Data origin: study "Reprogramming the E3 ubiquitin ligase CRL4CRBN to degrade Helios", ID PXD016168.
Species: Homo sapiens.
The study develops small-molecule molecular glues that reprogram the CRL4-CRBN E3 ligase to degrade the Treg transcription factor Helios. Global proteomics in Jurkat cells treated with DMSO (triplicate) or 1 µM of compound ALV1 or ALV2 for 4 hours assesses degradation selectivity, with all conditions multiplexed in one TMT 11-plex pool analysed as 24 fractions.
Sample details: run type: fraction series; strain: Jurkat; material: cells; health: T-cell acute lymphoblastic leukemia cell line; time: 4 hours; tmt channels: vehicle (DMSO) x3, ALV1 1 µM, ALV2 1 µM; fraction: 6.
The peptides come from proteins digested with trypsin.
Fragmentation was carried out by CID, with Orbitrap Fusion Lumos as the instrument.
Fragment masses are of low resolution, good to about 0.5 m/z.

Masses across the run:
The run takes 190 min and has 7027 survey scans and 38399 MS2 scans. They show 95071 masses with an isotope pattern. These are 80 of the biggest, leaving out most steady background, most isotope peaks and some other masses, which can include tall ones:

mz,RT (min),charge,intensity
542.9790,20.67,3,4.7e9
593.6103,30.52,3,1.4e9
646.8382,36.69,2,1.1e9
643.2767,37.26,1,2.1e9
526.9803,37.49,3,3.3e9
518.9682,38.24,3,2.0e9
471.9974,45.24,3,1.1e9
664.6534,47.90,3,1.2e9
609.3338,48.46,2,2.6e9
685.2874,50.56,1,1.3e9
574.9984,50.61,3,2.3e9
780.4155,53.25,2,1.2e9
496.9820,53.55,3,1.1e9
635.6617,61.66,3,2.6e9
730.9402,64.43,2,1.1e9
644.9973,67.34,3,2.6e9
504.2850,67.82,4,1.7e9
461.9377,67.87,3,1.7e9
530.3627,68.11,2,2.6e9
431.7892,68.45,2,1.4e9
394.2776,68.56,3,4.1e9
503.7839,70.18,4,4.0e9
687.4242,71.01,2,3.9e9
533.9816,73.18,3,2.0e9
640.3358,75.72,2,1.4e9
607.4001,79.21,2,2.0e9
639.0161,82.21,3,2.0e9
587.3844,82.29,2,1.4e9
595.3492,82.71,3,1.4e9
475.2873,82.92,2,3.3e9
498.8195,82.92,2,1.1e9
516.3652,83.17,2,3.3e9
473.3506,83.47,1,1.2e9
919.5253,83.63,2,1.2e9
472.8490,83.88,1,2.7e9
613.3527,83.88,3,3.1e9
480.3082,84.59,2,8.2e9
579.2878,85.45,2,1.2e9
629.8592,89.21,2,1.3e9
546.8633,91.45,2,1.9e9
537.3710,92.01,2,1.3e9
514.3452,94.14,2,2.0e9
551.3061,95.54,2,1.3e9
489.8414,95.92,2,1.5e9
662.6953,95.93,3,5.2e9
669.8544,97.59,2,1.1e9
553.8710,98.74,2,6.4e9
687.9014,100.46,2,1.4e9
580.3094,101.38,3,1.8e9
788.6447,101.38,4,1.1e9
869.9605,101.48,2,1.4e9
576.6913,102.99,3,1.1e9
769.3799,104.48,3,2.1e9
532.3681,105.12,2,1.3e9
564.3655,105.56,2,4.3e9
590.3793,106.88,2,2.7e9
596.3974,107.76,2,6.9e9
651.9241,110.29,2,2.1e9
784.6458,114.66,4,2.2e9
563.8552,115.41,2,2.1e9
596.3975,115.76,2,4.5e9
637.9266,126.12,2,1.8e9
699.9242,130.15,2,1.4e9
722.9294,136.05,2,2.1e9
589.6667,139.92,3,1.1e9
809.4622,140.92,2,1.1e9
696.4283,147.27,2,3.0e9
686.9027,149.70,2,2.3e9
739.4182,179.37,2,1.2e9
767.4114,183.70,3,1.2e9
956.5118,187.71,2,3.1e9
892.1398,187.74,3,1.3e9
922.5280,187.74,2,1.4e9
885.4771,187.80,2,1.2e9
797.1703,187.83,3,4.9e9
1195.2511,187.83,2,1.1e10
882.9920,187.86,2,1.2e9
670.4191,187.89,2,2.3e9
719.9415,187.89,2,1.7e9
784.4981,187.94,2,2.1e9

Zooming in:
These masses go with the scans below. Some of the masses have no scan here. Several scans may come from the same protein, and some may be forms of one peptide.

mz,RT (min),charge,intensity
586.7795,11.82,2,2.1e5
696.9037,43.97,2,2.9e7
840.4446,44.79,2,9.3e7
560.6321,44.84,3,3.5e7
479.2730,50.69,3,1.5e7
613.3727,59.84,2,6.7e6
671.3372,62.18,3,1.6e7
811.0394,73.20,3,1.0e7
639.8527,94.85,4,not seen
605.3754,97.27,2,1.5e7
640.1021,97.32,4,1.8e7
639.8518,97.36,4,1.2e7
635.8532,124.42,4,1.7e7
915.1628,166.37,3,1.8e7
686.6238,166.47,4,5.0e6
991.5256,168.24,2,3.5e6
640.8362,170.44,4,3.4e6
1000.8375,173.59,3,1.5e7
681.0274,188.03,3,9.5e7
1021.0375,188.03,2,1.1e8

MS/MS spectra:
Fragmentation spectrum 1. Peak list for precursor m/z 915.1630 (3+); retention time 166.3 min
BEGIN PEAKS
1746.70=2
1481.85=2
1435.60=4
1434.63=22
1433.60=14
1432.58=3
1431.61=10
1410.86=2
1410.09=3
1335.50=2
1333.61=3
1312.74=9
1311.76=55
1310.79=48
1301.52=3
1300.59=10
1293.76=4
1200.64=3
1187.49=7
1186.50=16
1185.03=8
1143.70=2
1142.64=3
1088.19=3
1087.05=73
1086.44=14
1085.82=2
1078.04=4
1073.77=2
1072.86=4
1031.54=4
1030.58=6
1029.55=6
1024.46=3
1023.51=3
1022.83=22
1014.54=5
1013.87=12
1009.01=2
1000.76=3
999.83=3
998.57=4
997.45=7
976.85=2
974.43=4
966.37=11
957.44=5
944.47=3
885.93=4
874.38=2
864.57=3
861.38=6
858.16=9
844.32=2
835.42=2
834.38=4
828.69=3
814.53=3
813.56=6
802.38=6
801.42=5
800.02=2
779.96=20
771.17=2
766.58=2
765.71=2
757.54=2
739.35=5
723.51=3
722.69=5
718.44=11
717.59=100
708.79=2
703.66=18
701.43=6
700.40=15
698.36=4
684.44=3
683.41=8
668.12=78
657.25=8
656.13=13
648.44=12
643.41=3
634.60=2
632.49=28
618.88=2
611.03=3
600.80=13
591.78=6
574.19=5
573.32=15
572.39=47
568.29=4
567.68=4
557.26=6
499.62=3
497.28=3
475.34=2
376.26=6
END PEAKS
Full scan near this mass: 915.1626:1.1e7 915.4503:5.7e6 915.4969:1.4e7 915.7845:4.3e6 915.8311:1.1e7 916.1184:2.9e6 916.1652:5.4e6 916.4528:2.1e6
Identified fragments: {"y1": 376.26, "y2": 475.34, "b3-NH3": 557.26, "y3": 572.39, "y3 13C": 573.32, "b8²⁺": 632.49, "y10²⁺": 656.13, "b9²⁺": 668.12, "y4-NH3": 683.41, "y4-NH3 13C": 684.44, "y4": 700.40, "y4 13C": 701.43, "b10²⁺": 717.59, "b12²⁺": 801.42, "y5": 813.56, "y5 13C": 814.53, "b5": 834.38, "b5 13C": 835.42, "b13²⁺": 858.16, "b15²⁺": 966.37, "b6": 997.45, "b6 13C": 998.57, "b16-H2O²⁺ or b16-NH3²⁺": 1013.87, "b16²⁺": 1022.83, "y7": 1029.55, "y17²⁺": 1085.82, "b17²⁺": 1086.44, "y8": 1142.64, "y8 13C": 1143.70, "b19²⁺": 1185.03, "y10": 1310.79, "b10": 1433.60}
Suggested sequence: [+229.1629]-DNDFIYHEAVPALDTLQPVK[+229.1629]
Assignment confidence: 99%
Next best: n/a
Protein: Tyrosine-protein phosphatase non-receptor type 23 (PTPN23, Q9H3S7)

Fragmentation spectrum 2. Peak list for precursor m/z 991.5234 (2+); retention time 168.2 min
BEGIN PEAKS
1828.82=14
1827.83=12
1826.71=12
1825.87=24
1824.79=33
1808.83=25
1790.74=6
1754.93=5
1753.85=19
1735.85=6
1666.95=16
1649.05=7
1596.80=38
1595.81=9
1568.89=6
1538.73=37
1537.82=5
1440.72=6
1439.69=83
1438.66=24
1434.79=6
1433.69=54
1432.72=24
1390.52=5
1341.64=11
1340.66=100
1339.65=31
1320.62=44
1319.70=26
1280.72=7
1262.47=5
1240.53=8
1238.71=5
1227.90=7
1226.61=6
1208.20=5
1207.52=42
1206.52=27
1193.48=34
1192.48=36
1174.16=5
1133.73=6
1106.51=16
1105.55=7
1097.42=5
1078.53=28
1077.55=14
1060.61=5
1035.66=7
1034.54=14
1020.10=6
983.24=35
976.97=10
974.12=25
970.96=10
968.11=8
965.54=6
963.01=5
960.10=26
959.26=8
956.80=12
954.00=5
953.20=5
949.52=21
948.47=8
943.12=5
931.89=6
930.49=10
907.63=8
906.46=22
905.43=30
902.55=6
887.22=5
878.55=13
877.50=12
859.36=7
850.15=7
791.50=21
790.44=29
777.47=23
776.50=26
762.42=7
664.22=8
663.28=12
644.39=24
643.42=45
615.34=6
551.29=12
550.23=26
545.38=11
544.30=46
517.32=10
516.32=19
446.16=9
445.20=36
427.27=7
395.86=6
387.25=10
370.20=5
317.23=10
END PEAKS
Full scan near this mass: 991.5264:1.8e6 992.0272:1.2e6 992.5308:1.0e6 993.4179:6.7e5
Identified fragments: {"b1": 317.23, "y3-NH3": 370.20, "y3": 387.25, "b2-H2O": 427.27, "b2": 445.20, "b2 13C": 446.16, "a3": 516.32, "b3": 544.30, "b3 13C": 545.38, "y4": 550.23, "y4 13C": 551.29, "a4": 615.34, "b4": 643.42, "b4 13C": 644.39, "y5": 663.28, "a5": 762.42, "y6": 776.50, "b5": 790.44, "b6-H2O": 859.36, "b6": 877.50, "y7": 905.43, "y7 13C": 906.46, "b7-H2O": 930.49, "b7": 948.47, "y8": 1034.54, "y8 13C": 1035.66, "b8-NH3": 1060.61, "b8": 1077.55, "y9": 1105.55, "y10": 1192.48, "y10 13C": 1193.48, "b9": 1206.52, "b10": 1319.70, "y11": 1339.65, "b11": 1432.72, "y12": 1438.66, "y13": 1537.82, "b12": 1595.81}
Suggested sequence: [+229.1629]-SQVVFSAEELIYPDR
Assignment confidence: 99%
Next best: n/a
Protein: Procollagen-lysine,2-oxoglutarate 5-dioxygenase 1 (PLOD1, Q02809)

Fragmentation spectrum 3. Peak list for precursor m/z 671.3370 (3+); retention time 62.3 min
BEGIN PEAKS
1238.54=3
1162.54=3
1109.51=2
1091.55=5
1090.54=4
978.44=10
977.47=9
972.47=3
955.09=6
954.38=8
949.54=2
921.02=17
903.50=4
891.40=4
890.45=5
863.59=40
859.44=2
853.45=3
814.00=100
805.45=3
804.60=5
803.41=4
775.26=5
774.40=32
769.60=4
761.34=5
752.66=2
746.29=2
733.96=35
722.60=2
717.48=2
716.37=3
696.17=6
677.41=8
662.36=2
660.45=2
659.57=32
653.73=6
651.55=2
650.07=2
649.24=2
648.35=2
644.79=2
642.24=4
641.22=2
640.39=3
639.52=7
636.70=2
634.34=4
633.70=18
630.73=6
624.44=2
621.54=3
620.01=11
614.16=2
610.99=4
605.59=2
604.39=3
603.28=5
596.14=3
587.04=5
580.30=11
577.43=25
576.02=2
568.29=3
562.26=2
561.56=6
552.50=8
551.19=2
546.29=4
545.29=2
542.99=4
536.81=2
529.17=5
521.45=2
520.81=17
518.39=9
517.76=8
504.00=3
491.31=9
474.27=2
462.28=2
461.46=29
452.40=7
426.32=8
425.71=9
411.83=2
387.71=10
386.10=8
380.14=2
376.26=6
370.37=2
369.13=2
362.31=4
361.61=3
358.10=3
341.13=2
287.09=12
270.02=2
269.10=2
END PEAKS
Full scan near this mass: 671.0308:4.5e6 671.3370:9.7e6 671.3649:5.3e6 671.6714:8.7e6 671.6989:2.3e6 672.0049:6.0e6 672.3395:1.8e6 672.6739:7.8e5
Identified fragments: {"b3": 287.09, "y1": 376.26, "b4": 386.10, "y5²⁺": 387.71, "y2": 491.31, "y7²⁺": 520.81, "b5-NH3": 529.17, "y8²⁺": 577.43, "b11²⁺": 620.01, "y9²⁺ or y15³⁺": 633.70, "b12-H2O²⁺ or b6": 659.57, "y4 or y10²⁺": 677.41, "y11²⁺": 733.96, "b7": 746.29, "y5": 774.40, "y5 13C": 775.26, "y12²⁺": 814.00, "b8": 859.44, "y13²⁺": 863.59, "y6": 903.50, "y14²⁺": 921.02, "b9": 972.47, "b10": 1109.51, "b11": 1238.54}
Suggested sequence: NGDVC[+57.0215]ISILHEPGEDK[+229.1629]
Assignment confidence: 99%
Next best: n/a
Protein: Ubiquitin-conjugating enzyme E2 G1 (UBE2G1, P62253)

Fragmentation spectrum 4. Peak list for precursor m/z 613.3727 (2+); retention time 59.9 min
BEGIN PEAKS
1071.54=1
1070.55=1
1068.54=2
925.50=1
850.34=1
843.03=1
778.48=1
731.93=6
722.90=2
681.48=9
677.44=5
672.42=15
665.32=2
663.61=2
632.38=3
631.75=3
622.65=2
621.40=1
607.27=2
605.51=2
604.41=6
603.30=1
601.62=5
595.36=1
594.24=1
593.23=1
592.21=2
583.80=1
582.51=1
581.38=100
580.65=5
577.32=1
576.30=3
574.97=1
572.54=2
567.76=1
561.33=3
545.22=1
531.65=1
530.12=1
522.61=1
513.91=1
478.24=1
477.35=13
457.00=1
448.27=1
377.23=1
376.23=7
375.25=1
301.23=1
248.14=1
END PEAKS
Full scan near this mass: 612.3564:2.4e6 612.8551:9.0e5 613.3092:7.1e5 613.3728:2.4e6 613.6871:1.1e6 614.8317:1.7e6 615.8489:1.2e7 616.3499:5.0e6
Identified fragments: {"y1": 376.23, "y1 13C": 377.23, "b3": 561.33, "y3-H2O": 576.30, "b4": 632.38}
Suggested sequence: [+229.1629]-AFIAAM[+15.9949]K[+229.1629]
Assignment confidence: 90%
Next best: n/a
Protein: Transcription initiation factor TFIID subunit 1 (TAF1, P21675) (or a close relative)

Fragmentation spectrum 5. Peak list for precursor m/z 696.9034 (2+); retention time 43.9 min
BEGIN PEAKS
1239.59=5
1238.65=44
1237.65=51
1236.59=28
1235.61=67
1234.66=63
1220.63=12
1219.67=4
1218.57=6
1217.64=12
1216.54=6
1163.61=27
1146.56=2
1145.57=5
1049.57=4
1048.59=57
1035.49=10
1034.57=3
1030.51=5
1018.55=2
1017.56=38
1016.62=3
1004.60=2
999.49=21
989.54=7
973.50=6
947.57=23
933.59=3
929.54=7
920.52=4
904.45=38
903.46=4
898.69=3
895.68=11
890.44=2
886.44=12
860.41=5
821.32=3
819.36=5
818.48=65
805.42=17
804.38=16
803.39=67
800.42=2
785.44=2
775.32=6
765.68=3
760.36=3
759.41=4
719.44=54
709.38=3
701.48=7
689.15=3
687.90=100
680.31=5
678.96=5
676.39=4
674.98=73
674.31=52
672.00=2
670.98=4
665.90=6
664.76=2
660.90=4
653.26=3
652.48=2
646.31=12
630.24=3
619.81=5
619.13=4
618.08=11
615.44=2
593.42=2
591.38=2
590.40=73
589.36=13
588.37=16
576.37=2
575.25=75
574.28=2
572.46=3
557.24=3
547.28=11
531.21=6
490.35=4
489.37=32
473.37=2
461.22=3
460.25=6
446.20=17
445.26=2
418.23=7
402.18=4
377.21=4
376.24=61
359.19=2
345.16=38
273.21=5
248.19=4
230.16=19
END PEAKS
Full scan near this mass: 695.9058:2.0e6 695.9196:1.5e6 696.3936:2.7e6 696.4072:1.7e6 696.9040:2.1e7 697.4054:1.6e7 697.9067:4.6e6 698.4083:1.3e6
Identified fragments: {"b1": 345.16, "y1-NH3": 359.19, "y1": 376.24, "y1 13C": 377.21, "a2": 418.23, "b2": 446.20, "y2": 489.37, "y2 13C": 490.35, "a3": 547.28, "b3-H2O": 557.24, "y3-H2O": 572.46, "b3": 575.25, "b3 13C": 576.37, "y3": 590.40, "y3 13C": 591.38, "a4": 646.31, "b4": 674.31, "precursor-H2O²⁺": 687.90, "y4-H2O": 701.48, "y4": 719.44, "b5-H2O": 785.44, "y5-H2O": 800.42, "b5": 803.39, "b5 13C": 804.38, "y5": 818.48, "y5 13C": 819.36, "b6-H2O": 886.44, "b6": 904.45, "y6-H2O": 929.54, "y6": 947.57, "a7": 989.54, "b7-H2O": 999.49, "b7": 1017.56, "b7 13C": 1018.55, "y7-H2O": 1030.51, "y7": 1048.59, "y7 13C": 1049.57}
Suggested sequence: [+229.1629]-DTEVETLK[+229.1629]
Assignment confidence: 99%
Next best: n/a
Protein: Protein zwilch homolog (ZWILCH, Q9H900)

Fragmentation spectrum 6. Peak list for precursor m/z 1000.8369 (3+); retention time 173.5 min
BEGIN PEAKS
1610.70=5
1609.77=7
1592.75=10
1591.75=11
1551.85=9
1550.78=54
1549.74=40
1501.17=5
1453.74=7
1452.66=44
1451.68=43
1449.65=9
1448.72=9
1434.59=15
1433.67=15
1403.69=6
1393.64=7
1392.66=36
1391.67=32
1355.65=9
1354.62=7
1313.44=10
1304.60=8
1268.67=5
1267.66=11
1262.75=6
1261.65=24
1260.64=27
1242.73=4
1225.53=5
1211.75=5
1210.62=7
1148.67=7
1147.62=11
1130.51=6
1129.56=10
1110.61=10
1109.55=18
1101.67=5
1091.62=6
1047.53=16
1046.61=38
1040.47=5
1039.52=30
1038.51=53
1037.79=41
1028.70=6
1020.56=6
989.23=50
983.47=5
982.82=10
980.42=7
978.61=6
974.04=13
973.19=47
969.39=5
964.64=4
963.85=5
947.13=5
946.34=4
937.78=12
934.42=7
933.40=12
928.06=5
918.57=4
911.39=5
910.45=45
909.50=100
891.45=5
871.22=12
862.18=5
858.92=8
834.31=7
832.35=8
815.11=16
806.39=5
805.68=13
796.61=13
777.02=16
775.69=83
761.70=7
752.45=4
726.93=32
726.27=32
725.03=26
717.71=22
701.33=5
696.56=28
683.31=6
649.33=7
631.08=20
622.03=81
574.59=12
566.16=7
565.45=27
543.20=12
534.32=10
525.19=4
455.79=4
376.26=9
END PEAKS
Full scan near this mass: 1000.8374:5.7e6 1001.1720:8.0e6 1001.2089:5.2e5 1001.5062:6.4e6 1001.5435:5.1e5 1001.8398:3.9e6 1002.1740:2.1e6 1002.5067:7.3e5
Identified fragments: {"y1": 376.26, "y3": 534.32, "y4": 649.33, "b10²⁺": 696.56, "b4-H2O": 701.33, "b11²⁺": 725.03, "y12²⁺": 726.27, "b12²⁺": 775.69, "y13²⁺": 777.02, "y14-H2O²⁺": 796.61, "y14²⁺": 805.68, "a5": 806.39, "b13-H2O²⁺": 815.11, "b5": 834.31, "b14-H2O²⁺ or b14-NH3²⁺": 858.92, "y15²⁺": 871.22, "y6-H2O": 891.45, "y6": 909.50, "y6 13C": 910.45, "b6": 933.40, "b6 13C": 934.42, "b17-H2O²⁺": 973.19, "y7-H2O": 1020.56, "y7": 1038.51, "y7 13C": 1039.52, "b18²⁺ or b7": 1046.61, "y8-H2O": 1091.62, "y8": 1109.55, "y8 13C": 1110.61, "b8-H2O": 1129.56, "b8-H2O 13C": 1130.51, "b8": 1147.62, "b8 13C": 1148.67, "y9": 1210.62, "y9 13C": 1211.75, "b9-H2O": 1242.73, "b9": 1260.64, "b9 13C": 1261.65, "y10": 1267.66, "y10 13C": 1268.67, "b23²⁺": 1313.44, "y11": 1354.62, "b10": 1391.67, "y12-H2O": 1433.67, "y12-H2O 13C": 1434.59, "b11": 1448.72, "b11 13C": 1449.65, "y12": 1451.68, "y12 13C": 1452.66, "b12": 1549.74, "y14-H2O": 1591.75, "y14-H2O 13C": 1592.75, "y14": 1609.77, "y14 13C": 1610.70}
Suggested sequence: [+229.1629]-TIDC[+57.0215]DVITLMGTPSGTAEPYDGTK[+229.1629]
Assignment confidence: 99%
Next best: n/a
Protein: BSD domain-containing protein 1 (BSDC1, Q9NW68)

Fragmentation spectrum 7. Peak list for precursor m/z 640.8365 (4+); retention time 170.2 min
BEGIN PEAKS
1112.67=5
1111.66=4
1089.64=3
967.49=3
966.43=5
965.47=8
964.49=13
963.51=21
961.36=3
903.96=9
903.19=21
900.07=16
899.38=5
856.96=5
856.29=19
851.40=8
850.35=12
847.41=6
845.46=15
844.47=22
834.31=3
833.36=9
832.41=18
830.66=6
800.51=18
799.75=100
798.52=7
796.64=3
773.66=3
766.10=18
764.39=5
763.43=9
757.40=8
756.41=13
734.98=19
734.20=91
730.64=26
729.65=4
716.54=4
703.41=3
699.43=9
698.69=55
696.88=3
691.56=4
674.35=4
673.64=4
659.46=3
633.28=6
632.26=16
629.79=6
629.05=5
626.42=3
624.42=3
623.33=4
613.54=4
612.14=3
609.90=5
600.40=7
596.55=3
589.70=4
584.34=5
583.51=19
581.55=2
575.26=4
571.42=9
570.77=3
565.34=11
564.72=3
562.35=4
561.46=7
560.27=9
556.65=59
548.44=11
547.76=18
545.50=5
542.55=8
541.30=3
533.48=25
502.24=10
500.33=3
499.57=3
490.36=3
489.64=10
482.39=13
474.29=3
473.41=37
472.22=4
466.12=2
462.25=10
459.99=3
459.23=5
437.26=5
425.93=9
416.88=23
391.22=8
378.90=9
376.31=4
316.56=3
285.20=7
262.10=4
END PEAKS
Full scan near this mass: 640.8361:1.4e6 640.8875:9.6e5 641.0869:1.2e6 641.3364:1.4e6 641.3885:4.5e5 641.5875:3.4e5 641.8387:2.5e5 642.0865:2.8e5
Identified fragments: {"y6²⁺": 378.90, "y3": 459.23, "b2": 472.22, "y12³⁺": 489.64, "y13³⁺": 533.48, "y4": 560.27, "b3": 632.26, "b3 13C": 633.28, "y5": 659.46, "y11²⁺": 698.69, "y12²⁺": 734.20, "y6": 756.41, "y6 13C": 757.40, "b4": 763.43, "b4 13C": 764.39, "y13²⁺": 799.75, "b5-H2O": 832.41, "b5-H2O 13C": 833.36, "b5": 850.35, "y14²⁺": 856.29, "b13²⁺": 903.19, "b6": 963.51, "b6 13C": 964.49}
Suggested sequence: [+229.1629]-ELC[+57.0215]MSLMAIC[+57.0215]RPLPVTFHR
Assignment confidence: 99%
Next best: n/a
Protein: Copper homeostasis protein cutC homolog (CUTC, Q9NTM9)

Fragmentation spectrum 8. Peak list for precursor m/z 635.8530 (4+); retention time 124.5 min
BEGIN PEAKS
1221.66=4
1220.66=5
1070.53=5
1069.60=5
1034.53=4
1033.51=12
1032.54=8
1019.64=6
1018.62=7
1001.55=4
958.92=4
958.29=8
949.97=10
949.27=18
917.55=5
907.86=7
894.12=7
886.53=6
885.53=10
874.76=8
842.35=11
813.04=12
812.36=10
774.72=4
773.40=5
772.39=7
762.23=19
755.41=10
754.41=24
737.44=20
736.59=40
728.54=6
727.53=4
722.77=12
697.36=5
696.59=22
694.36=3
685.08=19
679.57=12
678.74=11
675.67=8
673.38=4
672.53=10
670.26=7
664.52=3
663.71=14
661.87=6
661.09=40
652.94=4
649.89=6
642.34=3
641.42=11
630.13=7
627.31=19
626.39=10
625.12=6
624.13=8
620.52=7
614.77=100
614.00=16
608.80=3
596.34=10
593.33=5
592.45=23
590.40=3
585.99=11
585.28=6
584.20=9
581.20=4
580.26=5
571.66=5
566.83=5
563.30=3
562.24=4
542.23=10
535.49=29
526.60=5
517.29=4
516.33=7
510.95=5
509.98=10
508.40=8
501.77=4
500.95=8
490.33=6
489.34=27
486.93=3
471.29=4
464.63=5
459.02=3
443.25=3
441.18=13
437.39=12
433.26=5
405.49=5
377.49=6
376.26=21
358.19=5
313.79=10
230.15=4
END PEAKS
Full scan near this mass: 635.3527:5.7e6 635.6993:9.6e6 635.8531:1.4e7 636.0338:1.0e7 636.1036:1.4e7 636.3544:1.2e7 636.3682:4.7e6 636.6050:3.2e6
Identified fragments: {"y3²⁺": 313.79, "y1": 376.26, "y9³⁺": 441.18, "a2": 443.25, "y2": 489.34, "y2 13C": 490.33, "y11³⁺": 508.40, "y7²⁺": 535.49, "y12³⁺": 542.23, "b3": 584.20, "y8²⁺": 592.45, "y3": 626.39, "b4": 641.42, "b4 13C": 642.34, "y9²⁺": 661.09, "b10²⁺": 679.57, "y10²⁺": 696.59, "b11²⁺": 736.59, "b5": 754.41, "b5 13C": 755.41, "y11²⁺": 762.23, "y12²⁺": 812.36, "b13²⁺": 842.35, "y13²⁺": 894.12, "b6": 917.55, "b15²⁺": 958.29, "b7-NH3": 1001.55, "b7": 1018.62, "y7": 1069.60, "b9": 1220.66, "b9 13C": 1221.66}
Suggested sequence: [+229.1629]-QLIGLYTMAHNPNMTHLK[+229.1629]
Assignment confidence: 99%
Next best: n/a
Protein: Protein zwilch homolog (ZWILCH, Q9H900)

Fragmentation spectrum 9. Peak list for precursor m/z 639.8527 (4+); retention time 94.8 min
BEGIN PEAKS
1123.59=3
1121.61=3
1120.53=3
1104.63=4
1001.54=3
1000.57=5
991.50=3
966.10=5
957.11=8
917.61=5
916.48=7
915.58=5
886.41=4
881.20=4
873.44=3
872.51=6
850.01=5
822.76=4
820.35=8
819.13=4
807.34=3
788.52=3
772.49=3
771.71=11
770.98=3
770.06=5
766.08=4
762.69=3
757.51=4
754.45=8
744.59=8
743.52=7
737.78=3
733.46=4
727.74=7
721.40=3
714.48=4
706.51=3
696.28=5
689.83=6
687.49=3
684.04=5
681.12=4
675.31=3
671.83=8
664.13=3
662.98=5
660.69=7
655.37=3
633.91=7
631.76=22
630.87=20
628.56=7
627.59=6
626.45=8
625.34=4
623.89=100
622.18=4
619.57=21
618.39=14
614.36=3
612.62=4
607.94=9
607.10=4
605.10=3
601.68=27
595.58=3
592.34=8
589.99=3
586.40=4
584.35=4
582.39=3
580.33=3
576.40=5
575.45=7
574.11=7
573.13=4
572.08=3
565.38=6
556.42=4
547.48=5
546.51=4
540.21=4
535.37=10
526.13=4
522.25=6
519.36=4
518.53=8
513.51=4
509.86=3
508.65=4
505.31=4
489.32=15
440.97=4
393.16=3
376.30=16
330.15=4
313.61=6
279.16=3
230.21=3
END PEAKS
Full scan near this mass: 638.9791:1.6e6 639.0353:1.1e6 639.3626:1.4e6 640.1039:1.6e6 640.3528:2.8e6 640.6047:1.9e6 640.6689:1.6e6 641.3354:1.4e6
Compared with scan 8, the neutral mass is about 16.00 Da heavier. Shared peaks include that scan's b3, b5, y1, y2, y3 and y7²⁺. Moved by the same mass, divided by the ion's charge: scan 8's b11²⁺ to 744.59.
Identified fragments: {"y1": 376.30, "y2": 489.32, "y7²⁺": 535.37, "b3": 584.35, "y13³⁺": 601.68, "y3": 626.45, "b11²⁺": 744.59, "b5": 754.45, "b15-H2O²⁺": 957.11}
Suggested sequence: [+229.1629]-QLIGLYTM[+15.9949]AHNPNMTHLK[+229.1629]
Assignment confidence: 99%
Next best: n/a
Protein: Protein zwilch homolog (ZWILCH, Q9H900)

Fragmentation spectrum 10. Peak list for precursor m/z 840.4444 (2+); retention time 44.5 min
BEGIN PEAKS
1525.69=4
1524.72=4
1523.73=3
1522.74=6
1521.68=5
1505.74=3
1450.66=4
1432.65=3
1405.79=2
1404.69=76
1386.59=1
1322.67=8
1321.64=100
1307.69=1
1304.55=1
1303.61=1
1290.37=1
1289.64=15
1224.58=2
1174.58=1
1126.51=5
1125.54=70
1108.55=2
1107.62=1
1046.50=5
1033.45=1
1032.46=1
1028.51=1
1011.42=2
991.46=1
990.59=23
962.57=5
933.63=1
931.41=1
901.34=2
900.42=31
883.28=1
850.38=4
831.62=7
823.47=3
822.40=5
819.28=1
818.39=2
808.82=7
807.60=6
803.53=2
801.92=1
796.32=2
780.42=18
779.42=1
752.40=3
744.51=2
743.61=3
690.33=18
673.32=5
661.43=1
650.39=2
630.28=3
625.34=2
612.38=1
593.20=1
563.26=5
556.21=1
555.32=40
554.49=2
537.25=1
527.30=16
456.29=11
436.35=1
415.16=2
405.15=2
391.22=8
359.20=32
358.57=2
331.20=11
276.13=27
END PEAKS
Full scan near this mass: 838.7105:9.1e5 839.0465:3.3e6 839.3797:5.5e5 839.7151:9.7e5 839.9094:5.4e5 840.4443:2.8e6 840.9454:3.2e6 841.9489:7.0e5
Identified fragments: {"y2": 276.13, "a1": 331.20, "b1": 359.20, "y3": 391.22, "b2": 456.29, "a3": 527.30, "b3": 555.32, "b3 13C": 556.21, "y10²⁺": 563.26, "y5": 593.20, "y6-NH3": 673.32, "y6": 690.33, "a5": 752.40, "b5": 780.42, "precursor-H2O²⁺": 831.62, "y8": 900.42, "y8 13C": 901.34, "a7": 962.57, "b7": 990.59, "b7 13C": 991.46, "y9-NH3": 1011.42, "y10": 1125.54, "y10 13C": 1126.51, "y11": 1224.58, "b10": 1289.64, "y12": 1321.64, "y12 13C": 1322.67, "b11": 1404.69, "b11 13C": 1405.79, "b12": 1505.74}
Suggested sequence: [+229.1629]-EPVPQPLPSDDTR
Assignment confidence: 99%
Next best: n/a
Protein: U4/U6.U5 tri-snRNP-associated protein 1 (SART1, O43290)

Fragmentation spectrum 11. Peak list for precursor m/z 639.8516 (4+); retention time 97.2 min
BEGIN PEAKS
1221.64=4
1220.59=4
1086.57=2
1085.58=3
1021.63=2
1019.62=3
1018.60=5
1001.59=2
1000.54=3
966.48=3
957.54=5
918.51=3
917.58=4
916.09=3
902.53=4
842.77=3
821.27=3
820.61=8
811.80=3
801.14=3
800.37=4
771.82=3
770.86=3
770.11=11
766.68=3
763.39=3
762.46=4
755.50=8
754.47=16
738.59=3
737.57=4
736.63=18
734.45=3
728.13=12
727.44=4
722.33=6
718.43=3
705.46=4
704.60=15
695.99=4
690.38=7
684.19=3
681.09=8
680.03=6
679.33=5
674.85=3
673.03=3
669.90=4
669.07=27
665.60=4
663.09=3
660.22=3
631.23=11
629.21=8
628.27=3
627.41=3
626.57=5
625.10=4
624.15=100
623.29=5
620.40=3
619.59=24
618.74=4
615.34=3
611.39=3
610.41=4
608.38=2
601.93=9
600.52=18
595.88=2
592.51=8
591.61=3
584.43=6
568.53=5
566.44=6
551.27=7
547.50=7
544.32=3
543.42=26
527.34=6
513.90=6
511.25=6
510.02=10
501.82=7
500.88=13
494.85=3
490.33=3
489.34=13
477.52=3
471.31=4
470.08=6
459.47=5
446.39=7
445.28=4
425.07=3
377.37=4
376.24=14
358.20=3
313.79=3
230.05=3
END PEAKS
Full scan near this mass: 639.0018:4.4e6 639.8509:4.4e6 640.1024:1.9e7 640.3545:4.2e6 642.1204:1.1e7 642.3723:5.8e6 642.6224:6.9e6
The same precursor as scan 9, but 2 min later. A modification may sit on another residue here, which would move the fragments between the two sites. Recurring here: that scan's b3, b5, y1 and y2.
Identified fragments: {"y1": 376.24, "y1 13C": 377.37, "y2": 489.34, "y2 13C": 490.33, "b7²⁺": 510.02, "y7²⁺": 543.42, "b3": 584.43, "y8²⁺": 600.52, "b9-H2O²⁺ or y13³⁺": 601.93, "b4-NH3": 624.15, "b4-NH3 13C": 625.10, "y9²⁺": 669.07, "y10²⁺": 704.60, "b11²⁺": 736.63, "b5": 754.47, "b5 13C": 755.50, "y11²⁺": 770.11, "y12²⁺": 820.61, "b6": 917.58, "b6 13C": 918.51, "b7": 1018.60, "b7 13C": 1019.62, "y7": 1085.58, "y7 13C": 1086.57, "b9": 1220.59}
Suggested sequence: [+229.1629]-QLIGLYTMAHNPNM[+15.9949]THLK[+229.1629]
Assignment confidence: 99%
Next best: n/a
Protein: Protein zwilch homolog (ZWILCH, Q9H900)

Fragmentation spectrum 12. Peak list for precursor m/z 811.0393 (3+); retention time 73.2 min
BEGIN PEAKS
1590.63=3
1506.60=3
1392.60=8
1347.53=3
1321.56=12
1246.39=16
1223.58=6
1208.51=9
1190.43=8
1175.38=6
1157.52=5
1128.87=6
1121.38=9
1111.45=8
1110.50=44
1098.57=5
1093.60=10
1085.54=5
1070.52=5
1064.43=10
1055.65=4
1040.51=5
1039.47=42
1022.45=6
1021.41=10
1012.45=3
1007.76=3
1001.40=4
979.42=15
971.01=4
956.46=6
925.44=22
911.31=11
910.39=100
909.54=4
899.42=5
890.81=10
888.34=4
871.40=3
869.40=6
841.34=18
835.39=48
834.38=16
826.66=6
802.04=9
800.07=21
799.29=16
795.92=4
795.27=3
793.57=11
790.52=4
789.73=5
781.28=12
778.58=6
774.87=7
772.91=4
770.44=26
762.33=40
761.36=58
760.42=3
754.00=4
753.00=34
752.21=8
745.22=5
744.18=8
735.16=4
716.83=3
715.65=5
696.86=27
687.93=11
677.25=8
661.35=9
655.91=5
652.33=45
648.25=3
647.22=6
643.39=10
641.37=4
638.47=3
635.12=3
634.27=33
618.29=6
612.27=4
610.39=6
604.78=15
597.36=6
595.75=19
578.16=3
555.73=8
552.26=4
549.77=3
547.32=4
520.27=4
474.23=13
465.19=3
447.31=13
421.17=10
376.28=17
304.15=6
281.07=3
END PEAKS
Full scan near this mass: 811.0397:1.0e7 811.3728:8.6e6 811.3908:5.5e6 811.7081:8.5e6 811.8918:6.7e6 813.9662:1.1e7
Identified fragments: {"y2": 304.15, "y4": 474.23, "y8²⁺": 520.27, "y9²⁺": 555.73, "b9-H2O²⁺": 595.75, "b9²⁺": 604.78, "y10²⁺": 612.27, "b4": 618.29, "y5": 634.27, "y5 13C": 635.12, "b10-H2O²⁺": 652.33, "y11²⁺": 655.91, "b10²⁺": 661.35, "b11-H2O²⁺": 687.93, "b11²⁺": 696.86, "y13²⁺": 761.36, "y6": 762.33, "b5": 781.28, "b13²⁺": 835.39, "b6": 910.39, "b6 13C": 911.31, "y7": 925.44, "b15²⁺ or a7": 979.42, "y8-H2O": 1021.41, "y8": 1039.47, "y8 13C": 1040.51, "b17²⁺": 1064.43, "y9": 1110.50, "y9 13C": 1111.45, "b8": 1121.38, "b9-H2O": 1190.43, "b9": 1208.51, "y10": 1223.58, "b10": 1321.56, "b11": 1392.60, "b12": 1506.60}
Suggested sequence: [+229.1629]-DGSEYEPNSLANYQC[+57.0215]GLER
Assignment confidence: 99%
Next best: n/a
Protein: Isoform 2 of Uncharacterized protein KIAA1958 (KIAA1958, Q8N8K9-2)

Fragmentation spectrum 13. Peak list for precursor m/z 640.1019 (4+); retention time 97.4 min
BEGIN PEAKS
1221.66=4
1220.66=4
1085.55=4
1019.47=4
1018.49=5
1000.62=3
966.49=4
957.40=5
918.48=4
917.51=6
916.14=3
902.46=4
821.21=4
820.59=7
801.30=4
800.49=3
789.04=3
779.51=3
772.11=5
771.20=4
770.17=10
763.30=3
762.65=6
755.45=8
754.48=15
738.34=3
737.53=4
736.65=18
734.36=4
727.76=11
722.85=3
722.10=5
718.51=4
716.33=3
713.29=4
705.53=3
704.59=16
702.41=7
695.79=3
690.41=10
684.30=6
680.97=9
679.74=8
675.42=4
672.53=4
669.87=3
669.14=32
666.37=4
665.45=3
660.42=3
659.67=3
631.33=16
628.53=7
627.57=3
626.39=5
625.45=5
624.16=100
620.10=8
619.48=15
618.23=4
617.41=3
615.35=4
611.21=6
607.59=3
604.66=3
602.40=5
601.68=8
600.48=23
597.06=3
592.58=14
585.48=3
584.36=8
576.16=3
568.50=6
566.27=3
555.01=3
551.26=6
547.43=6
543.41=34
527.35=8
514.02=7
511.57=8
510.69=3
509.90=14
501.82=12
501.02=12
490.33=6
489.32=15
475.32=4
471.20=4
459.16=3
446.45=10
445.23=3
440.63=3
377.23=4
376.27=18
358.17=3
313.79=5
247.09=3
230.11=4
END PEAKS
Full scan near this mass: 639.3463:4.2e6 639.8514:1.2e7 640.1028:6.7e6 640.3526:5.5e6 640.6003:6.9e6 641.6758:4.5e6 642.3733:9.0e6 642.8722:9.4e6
Identified fragments: {"b1": 358.17, "y1": 376.27, "y1 13C": 377.23, "y9³⁺": 446.45, "b2": 471.20, "y2": 489.32, "y2 13C": 490.33, "b7²⁺": 509.90, "y7²⁺": 543.41, "b3": 584.36, "b3 13C": 585.48, "y8²⁺": 600.48, "y3": 626.39, "y9²⁺": 669.14, "y10²⁺": 704.59, "b11²⁺": 736.65, "b5": 754.48, "b5 13C": 755.45, "y11²⁺": 770.17, "b6": 917.51, "b6 13C": 918.48, "b7-H2O": 1000.62, "y7": 1085.55, "b9": 1220.66, "b9 13C": 1221.66}
Suggested sequence: [+229.1629]-QLIGLYTMAHNPNM[+15.9949]THLK[+229.1629] with an M+1 precursor
Assignment confidence: 95%
Next best: n/a
Protein: Protein zwilch homolog (ZWILCH, Q9H900)

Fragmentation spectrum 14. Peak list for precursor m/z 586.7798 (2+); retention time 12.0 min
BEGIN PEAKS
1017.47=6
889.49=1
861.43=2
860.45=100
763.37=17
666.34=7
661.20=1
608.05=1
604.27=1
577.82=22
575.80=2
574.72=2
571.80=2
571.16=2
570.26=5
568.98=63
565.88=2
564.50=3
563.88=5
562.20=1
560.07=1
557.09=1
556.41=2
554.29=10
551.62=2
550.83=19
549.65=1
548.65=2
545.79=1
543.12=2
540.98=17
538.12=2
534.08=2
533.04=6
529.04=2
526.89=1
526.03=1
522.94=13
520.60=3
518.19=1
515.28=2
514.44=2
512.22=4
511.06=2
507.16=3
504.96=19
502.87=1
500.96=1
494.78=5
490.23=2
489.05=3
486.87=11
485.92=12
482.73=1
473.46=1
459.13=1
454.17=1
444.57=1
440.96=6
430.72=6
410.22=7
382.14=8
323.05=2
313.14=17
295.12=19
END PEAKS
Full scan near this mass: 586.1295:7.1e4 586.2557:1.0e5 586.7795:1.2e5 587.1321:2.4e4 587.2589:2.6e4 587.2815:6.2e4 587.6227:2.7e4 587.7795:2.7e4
Identified fragments: no ion series assigned
Suggested sequence: no confident match

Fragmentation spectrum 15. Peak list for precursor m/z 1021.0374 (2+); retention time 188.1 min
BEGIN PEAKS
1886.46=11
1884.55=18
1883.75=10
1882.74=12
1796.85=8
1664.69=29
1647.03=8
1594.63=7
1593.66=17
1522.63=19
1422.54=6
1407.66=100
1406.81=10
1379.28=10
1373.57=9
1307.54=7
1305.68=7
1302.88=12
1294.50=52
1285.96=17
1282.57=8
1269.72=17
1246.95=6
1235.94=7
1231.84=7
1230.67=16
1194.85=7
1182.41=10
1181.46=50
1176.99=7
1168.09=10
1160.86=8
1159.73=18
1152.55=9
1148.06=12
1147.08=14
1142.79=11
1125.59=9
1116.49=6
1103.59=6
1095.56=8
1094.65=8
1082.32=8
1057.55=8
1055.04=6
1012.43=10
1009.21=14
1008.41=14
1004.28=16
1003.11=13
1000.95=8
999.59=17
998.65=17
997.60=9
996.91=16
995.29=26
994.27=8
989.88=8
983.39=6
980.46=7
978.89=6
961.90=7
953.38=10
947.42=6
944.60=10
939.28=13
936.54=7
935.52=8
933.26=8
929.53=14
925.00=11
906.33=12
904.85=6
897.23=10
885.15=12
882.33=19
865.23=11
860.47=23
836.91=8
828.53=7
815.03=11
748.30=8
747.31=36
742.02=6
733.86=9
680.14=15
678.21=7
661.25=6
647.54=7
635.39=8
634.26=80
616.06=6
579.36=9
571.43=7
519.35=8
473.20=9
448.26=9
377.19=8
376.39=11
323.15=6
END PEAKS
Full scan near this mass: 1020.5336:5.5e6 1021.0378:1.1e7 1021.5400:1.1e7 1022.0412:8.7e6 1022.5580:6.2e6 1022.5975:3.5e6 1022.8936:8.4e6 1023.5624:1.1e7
Identified fragments: {"b2": 448.26, "b3": 519.35, "b4": 634.26, "b4 13C": 635.39, "y6": 680.14, "b5": 747.31, "b5 13C": 748.30, "b6": 860.47, "y8-NH3": 865.23, "y8": 882.33, "b7-H2O": 929.53, "b7": 947.42, "y9": 995.29, "b9": 1159.73, "b9 13C": 1160.86, "y11": 1181.46, "y11 13C": 1182.41, "b10": 1230.67, "b10 13C": 1231.84, "y12": 1294.50, "y13": 1407.66, "y14": 1522.63, "y15": 1593.66, "y15 13C": 1594.63, "y16": 1664.69}
Suggested sequence: [+229.1629]-FAADIISVLAMTMSGER
Assignment confidence: 99%
Next best: n/a
Protein: 26S proteasome non-ATPase regulatory subunit 2 (PSMD2, Q13200)

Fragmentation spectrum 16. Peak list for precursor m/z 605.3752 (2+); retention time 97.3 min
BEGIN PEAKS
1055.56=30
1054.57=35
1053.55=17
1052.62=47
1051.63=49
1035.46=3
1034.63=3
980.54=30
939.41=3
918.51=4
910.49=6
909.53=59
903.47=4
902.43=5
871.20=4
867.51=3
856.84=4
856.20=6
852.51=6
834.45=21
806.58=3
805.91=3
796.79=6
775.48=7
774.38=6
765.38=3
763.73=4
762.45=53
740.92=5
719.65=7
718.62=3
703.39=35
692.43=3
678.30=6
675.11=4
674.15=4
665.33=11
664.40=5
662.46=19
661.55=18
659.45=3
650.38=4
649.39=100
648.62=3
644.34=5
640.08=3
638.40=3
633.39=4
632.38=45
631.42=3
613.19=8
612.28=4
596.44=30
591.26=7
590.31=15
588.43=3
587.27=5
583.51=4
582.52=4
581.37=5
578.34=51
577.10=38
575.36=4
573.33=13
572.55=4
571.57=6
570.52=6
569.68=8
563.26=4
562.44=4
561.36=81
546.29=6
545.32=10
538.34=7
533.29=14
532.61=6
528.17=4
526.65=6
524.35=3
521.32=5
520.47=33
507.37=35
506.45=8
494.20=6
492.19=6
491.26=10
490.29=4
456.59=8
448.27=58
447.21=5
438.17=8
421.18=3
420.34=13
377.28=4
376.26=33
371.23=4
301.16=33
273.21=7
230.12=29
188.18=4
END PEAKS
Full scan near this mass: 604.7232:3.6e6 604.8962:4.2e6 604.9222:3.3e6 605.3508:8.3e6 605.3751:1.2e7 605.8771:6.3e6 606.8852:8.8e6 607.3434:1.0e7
Against scan 4, this peptide measures about 16.00 Da lighter. The peaks in common include scan 4's b3, b4 and y1.
Identified fragments: {"a1": 273.21, "b1": 301.16, "y1": 376.26, "y1 13C": 377.28, "a2": 420.34, "b2": 448.27, "y2-NH3": 490.29, "y2": 507.37, "a3": 533.29, "b3": 561.36, "b3 13C": 562.44, "y3": 578.34, "precursor-H2O²⁺": 596.44, "b4": 632.38, "b4 13C": 633.39, "y4": 649.39, "y4 13C": 650.38, "b5": 703.39, "y5": 762.45, "b6": 834.45, "y6": 909.53, "y6 13C": 910.49}
Suggested sequence: [+229.1629]-AFIAAMK[+229.1629]
Assignment confidence: 99%
Next best: n/a
Protein: Transcription initiation factor TFIID subunit 1 (TAF1, P21675) (or a close relative)

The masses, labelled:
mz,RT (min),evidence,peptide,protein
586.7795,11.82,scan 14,unlabelled,-
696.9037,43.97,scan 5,[+229.1629]-DTEVETLK[+229.1629],ZWILCH
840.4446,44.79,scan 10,[+229.1629]-EPVPQPLPSDDTR,SART1
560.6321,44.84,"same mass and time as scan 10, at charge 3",[+229.1629]-EPVPQPLPSDDTR,SART1
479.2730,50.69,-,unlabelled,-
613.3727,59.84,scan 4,[+229.1629]-AFIAAM[+15.9949]K[+229.1629],TAF1 (or a close relative)
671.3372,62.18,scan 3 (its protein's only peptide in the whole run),NGDVC[+57.0215]ISILHEPGEDK[+229.1629],UBE2G1 (rests on one peptide)
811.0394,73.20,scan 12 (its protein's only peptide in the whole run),[+229.1629]-DGSEYEPNSLANYQC[+57.0215]GLER,Isoform 2 of Uncharacterized protein KIAA1958 (Q8N8K9-2) (rests on one peptide)
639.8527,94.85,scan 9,[+229.1629]-QLIGLYTM[+15.9949]AHNPNMTHLK[+229.1629],ZWILCH
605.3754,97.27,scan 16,[+229.1629]-AFIAAMK[+229.1629],TAF1 (or a close relative)
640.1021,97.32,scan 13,[+229.1629]-QLIGLYTMAHNPNM[+15.9949]THLK[+229.1629] with an M+1 precursor,ZWILCH
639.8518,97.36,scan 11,[+229.1629]-QLIGLYTMAHNPNM[+15.9949]THLK[+229.1629],ZWILCH
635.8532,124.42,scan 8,[+229.1629]-QLIGLYTMAHNPNMTHLK[+229.1629],ZWILCH
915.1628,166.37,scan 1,[+229.1629]-DNDFIYHEAVPALDTLQPVK[+229.1629],PTPN23
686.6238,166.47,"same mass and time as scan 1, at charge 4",[+229.1629]-DNDFIYHEAVPALDTLQPVK[+229.1629],PTPN23
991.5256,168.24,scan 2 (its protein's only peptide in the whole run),[+229.1629]-SQVVFSAEELIYPDR,PLOD1 (rests on one peptide)
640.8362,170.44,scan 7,[+229.1629]-ELC[+57.0215]MSLMAIC[+57.0215]RPLPVTFHR,CUTC
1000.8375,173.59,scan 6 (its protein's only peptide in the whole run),[+229.1629]-TIDC[+57.0215]DVITLMGTPSGTAEPYDGTK[+229.1629],BSDC1 (rests on one peptide)
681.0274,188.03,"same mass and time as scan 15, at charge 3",[+229.1629]-FAADIISVLAMTMSGER,PSMD2
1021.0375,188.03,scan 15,[+229.1629]-FAADIISVLAMTMSGER,PSMD2

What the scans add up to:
- Scans 5, 8, 9, 11 and 13: 2 peptides of Protein zwilch homolog (ZWILCH, Q9H900). These scans cover residues 108-125 and 319-326 of its 591 residues.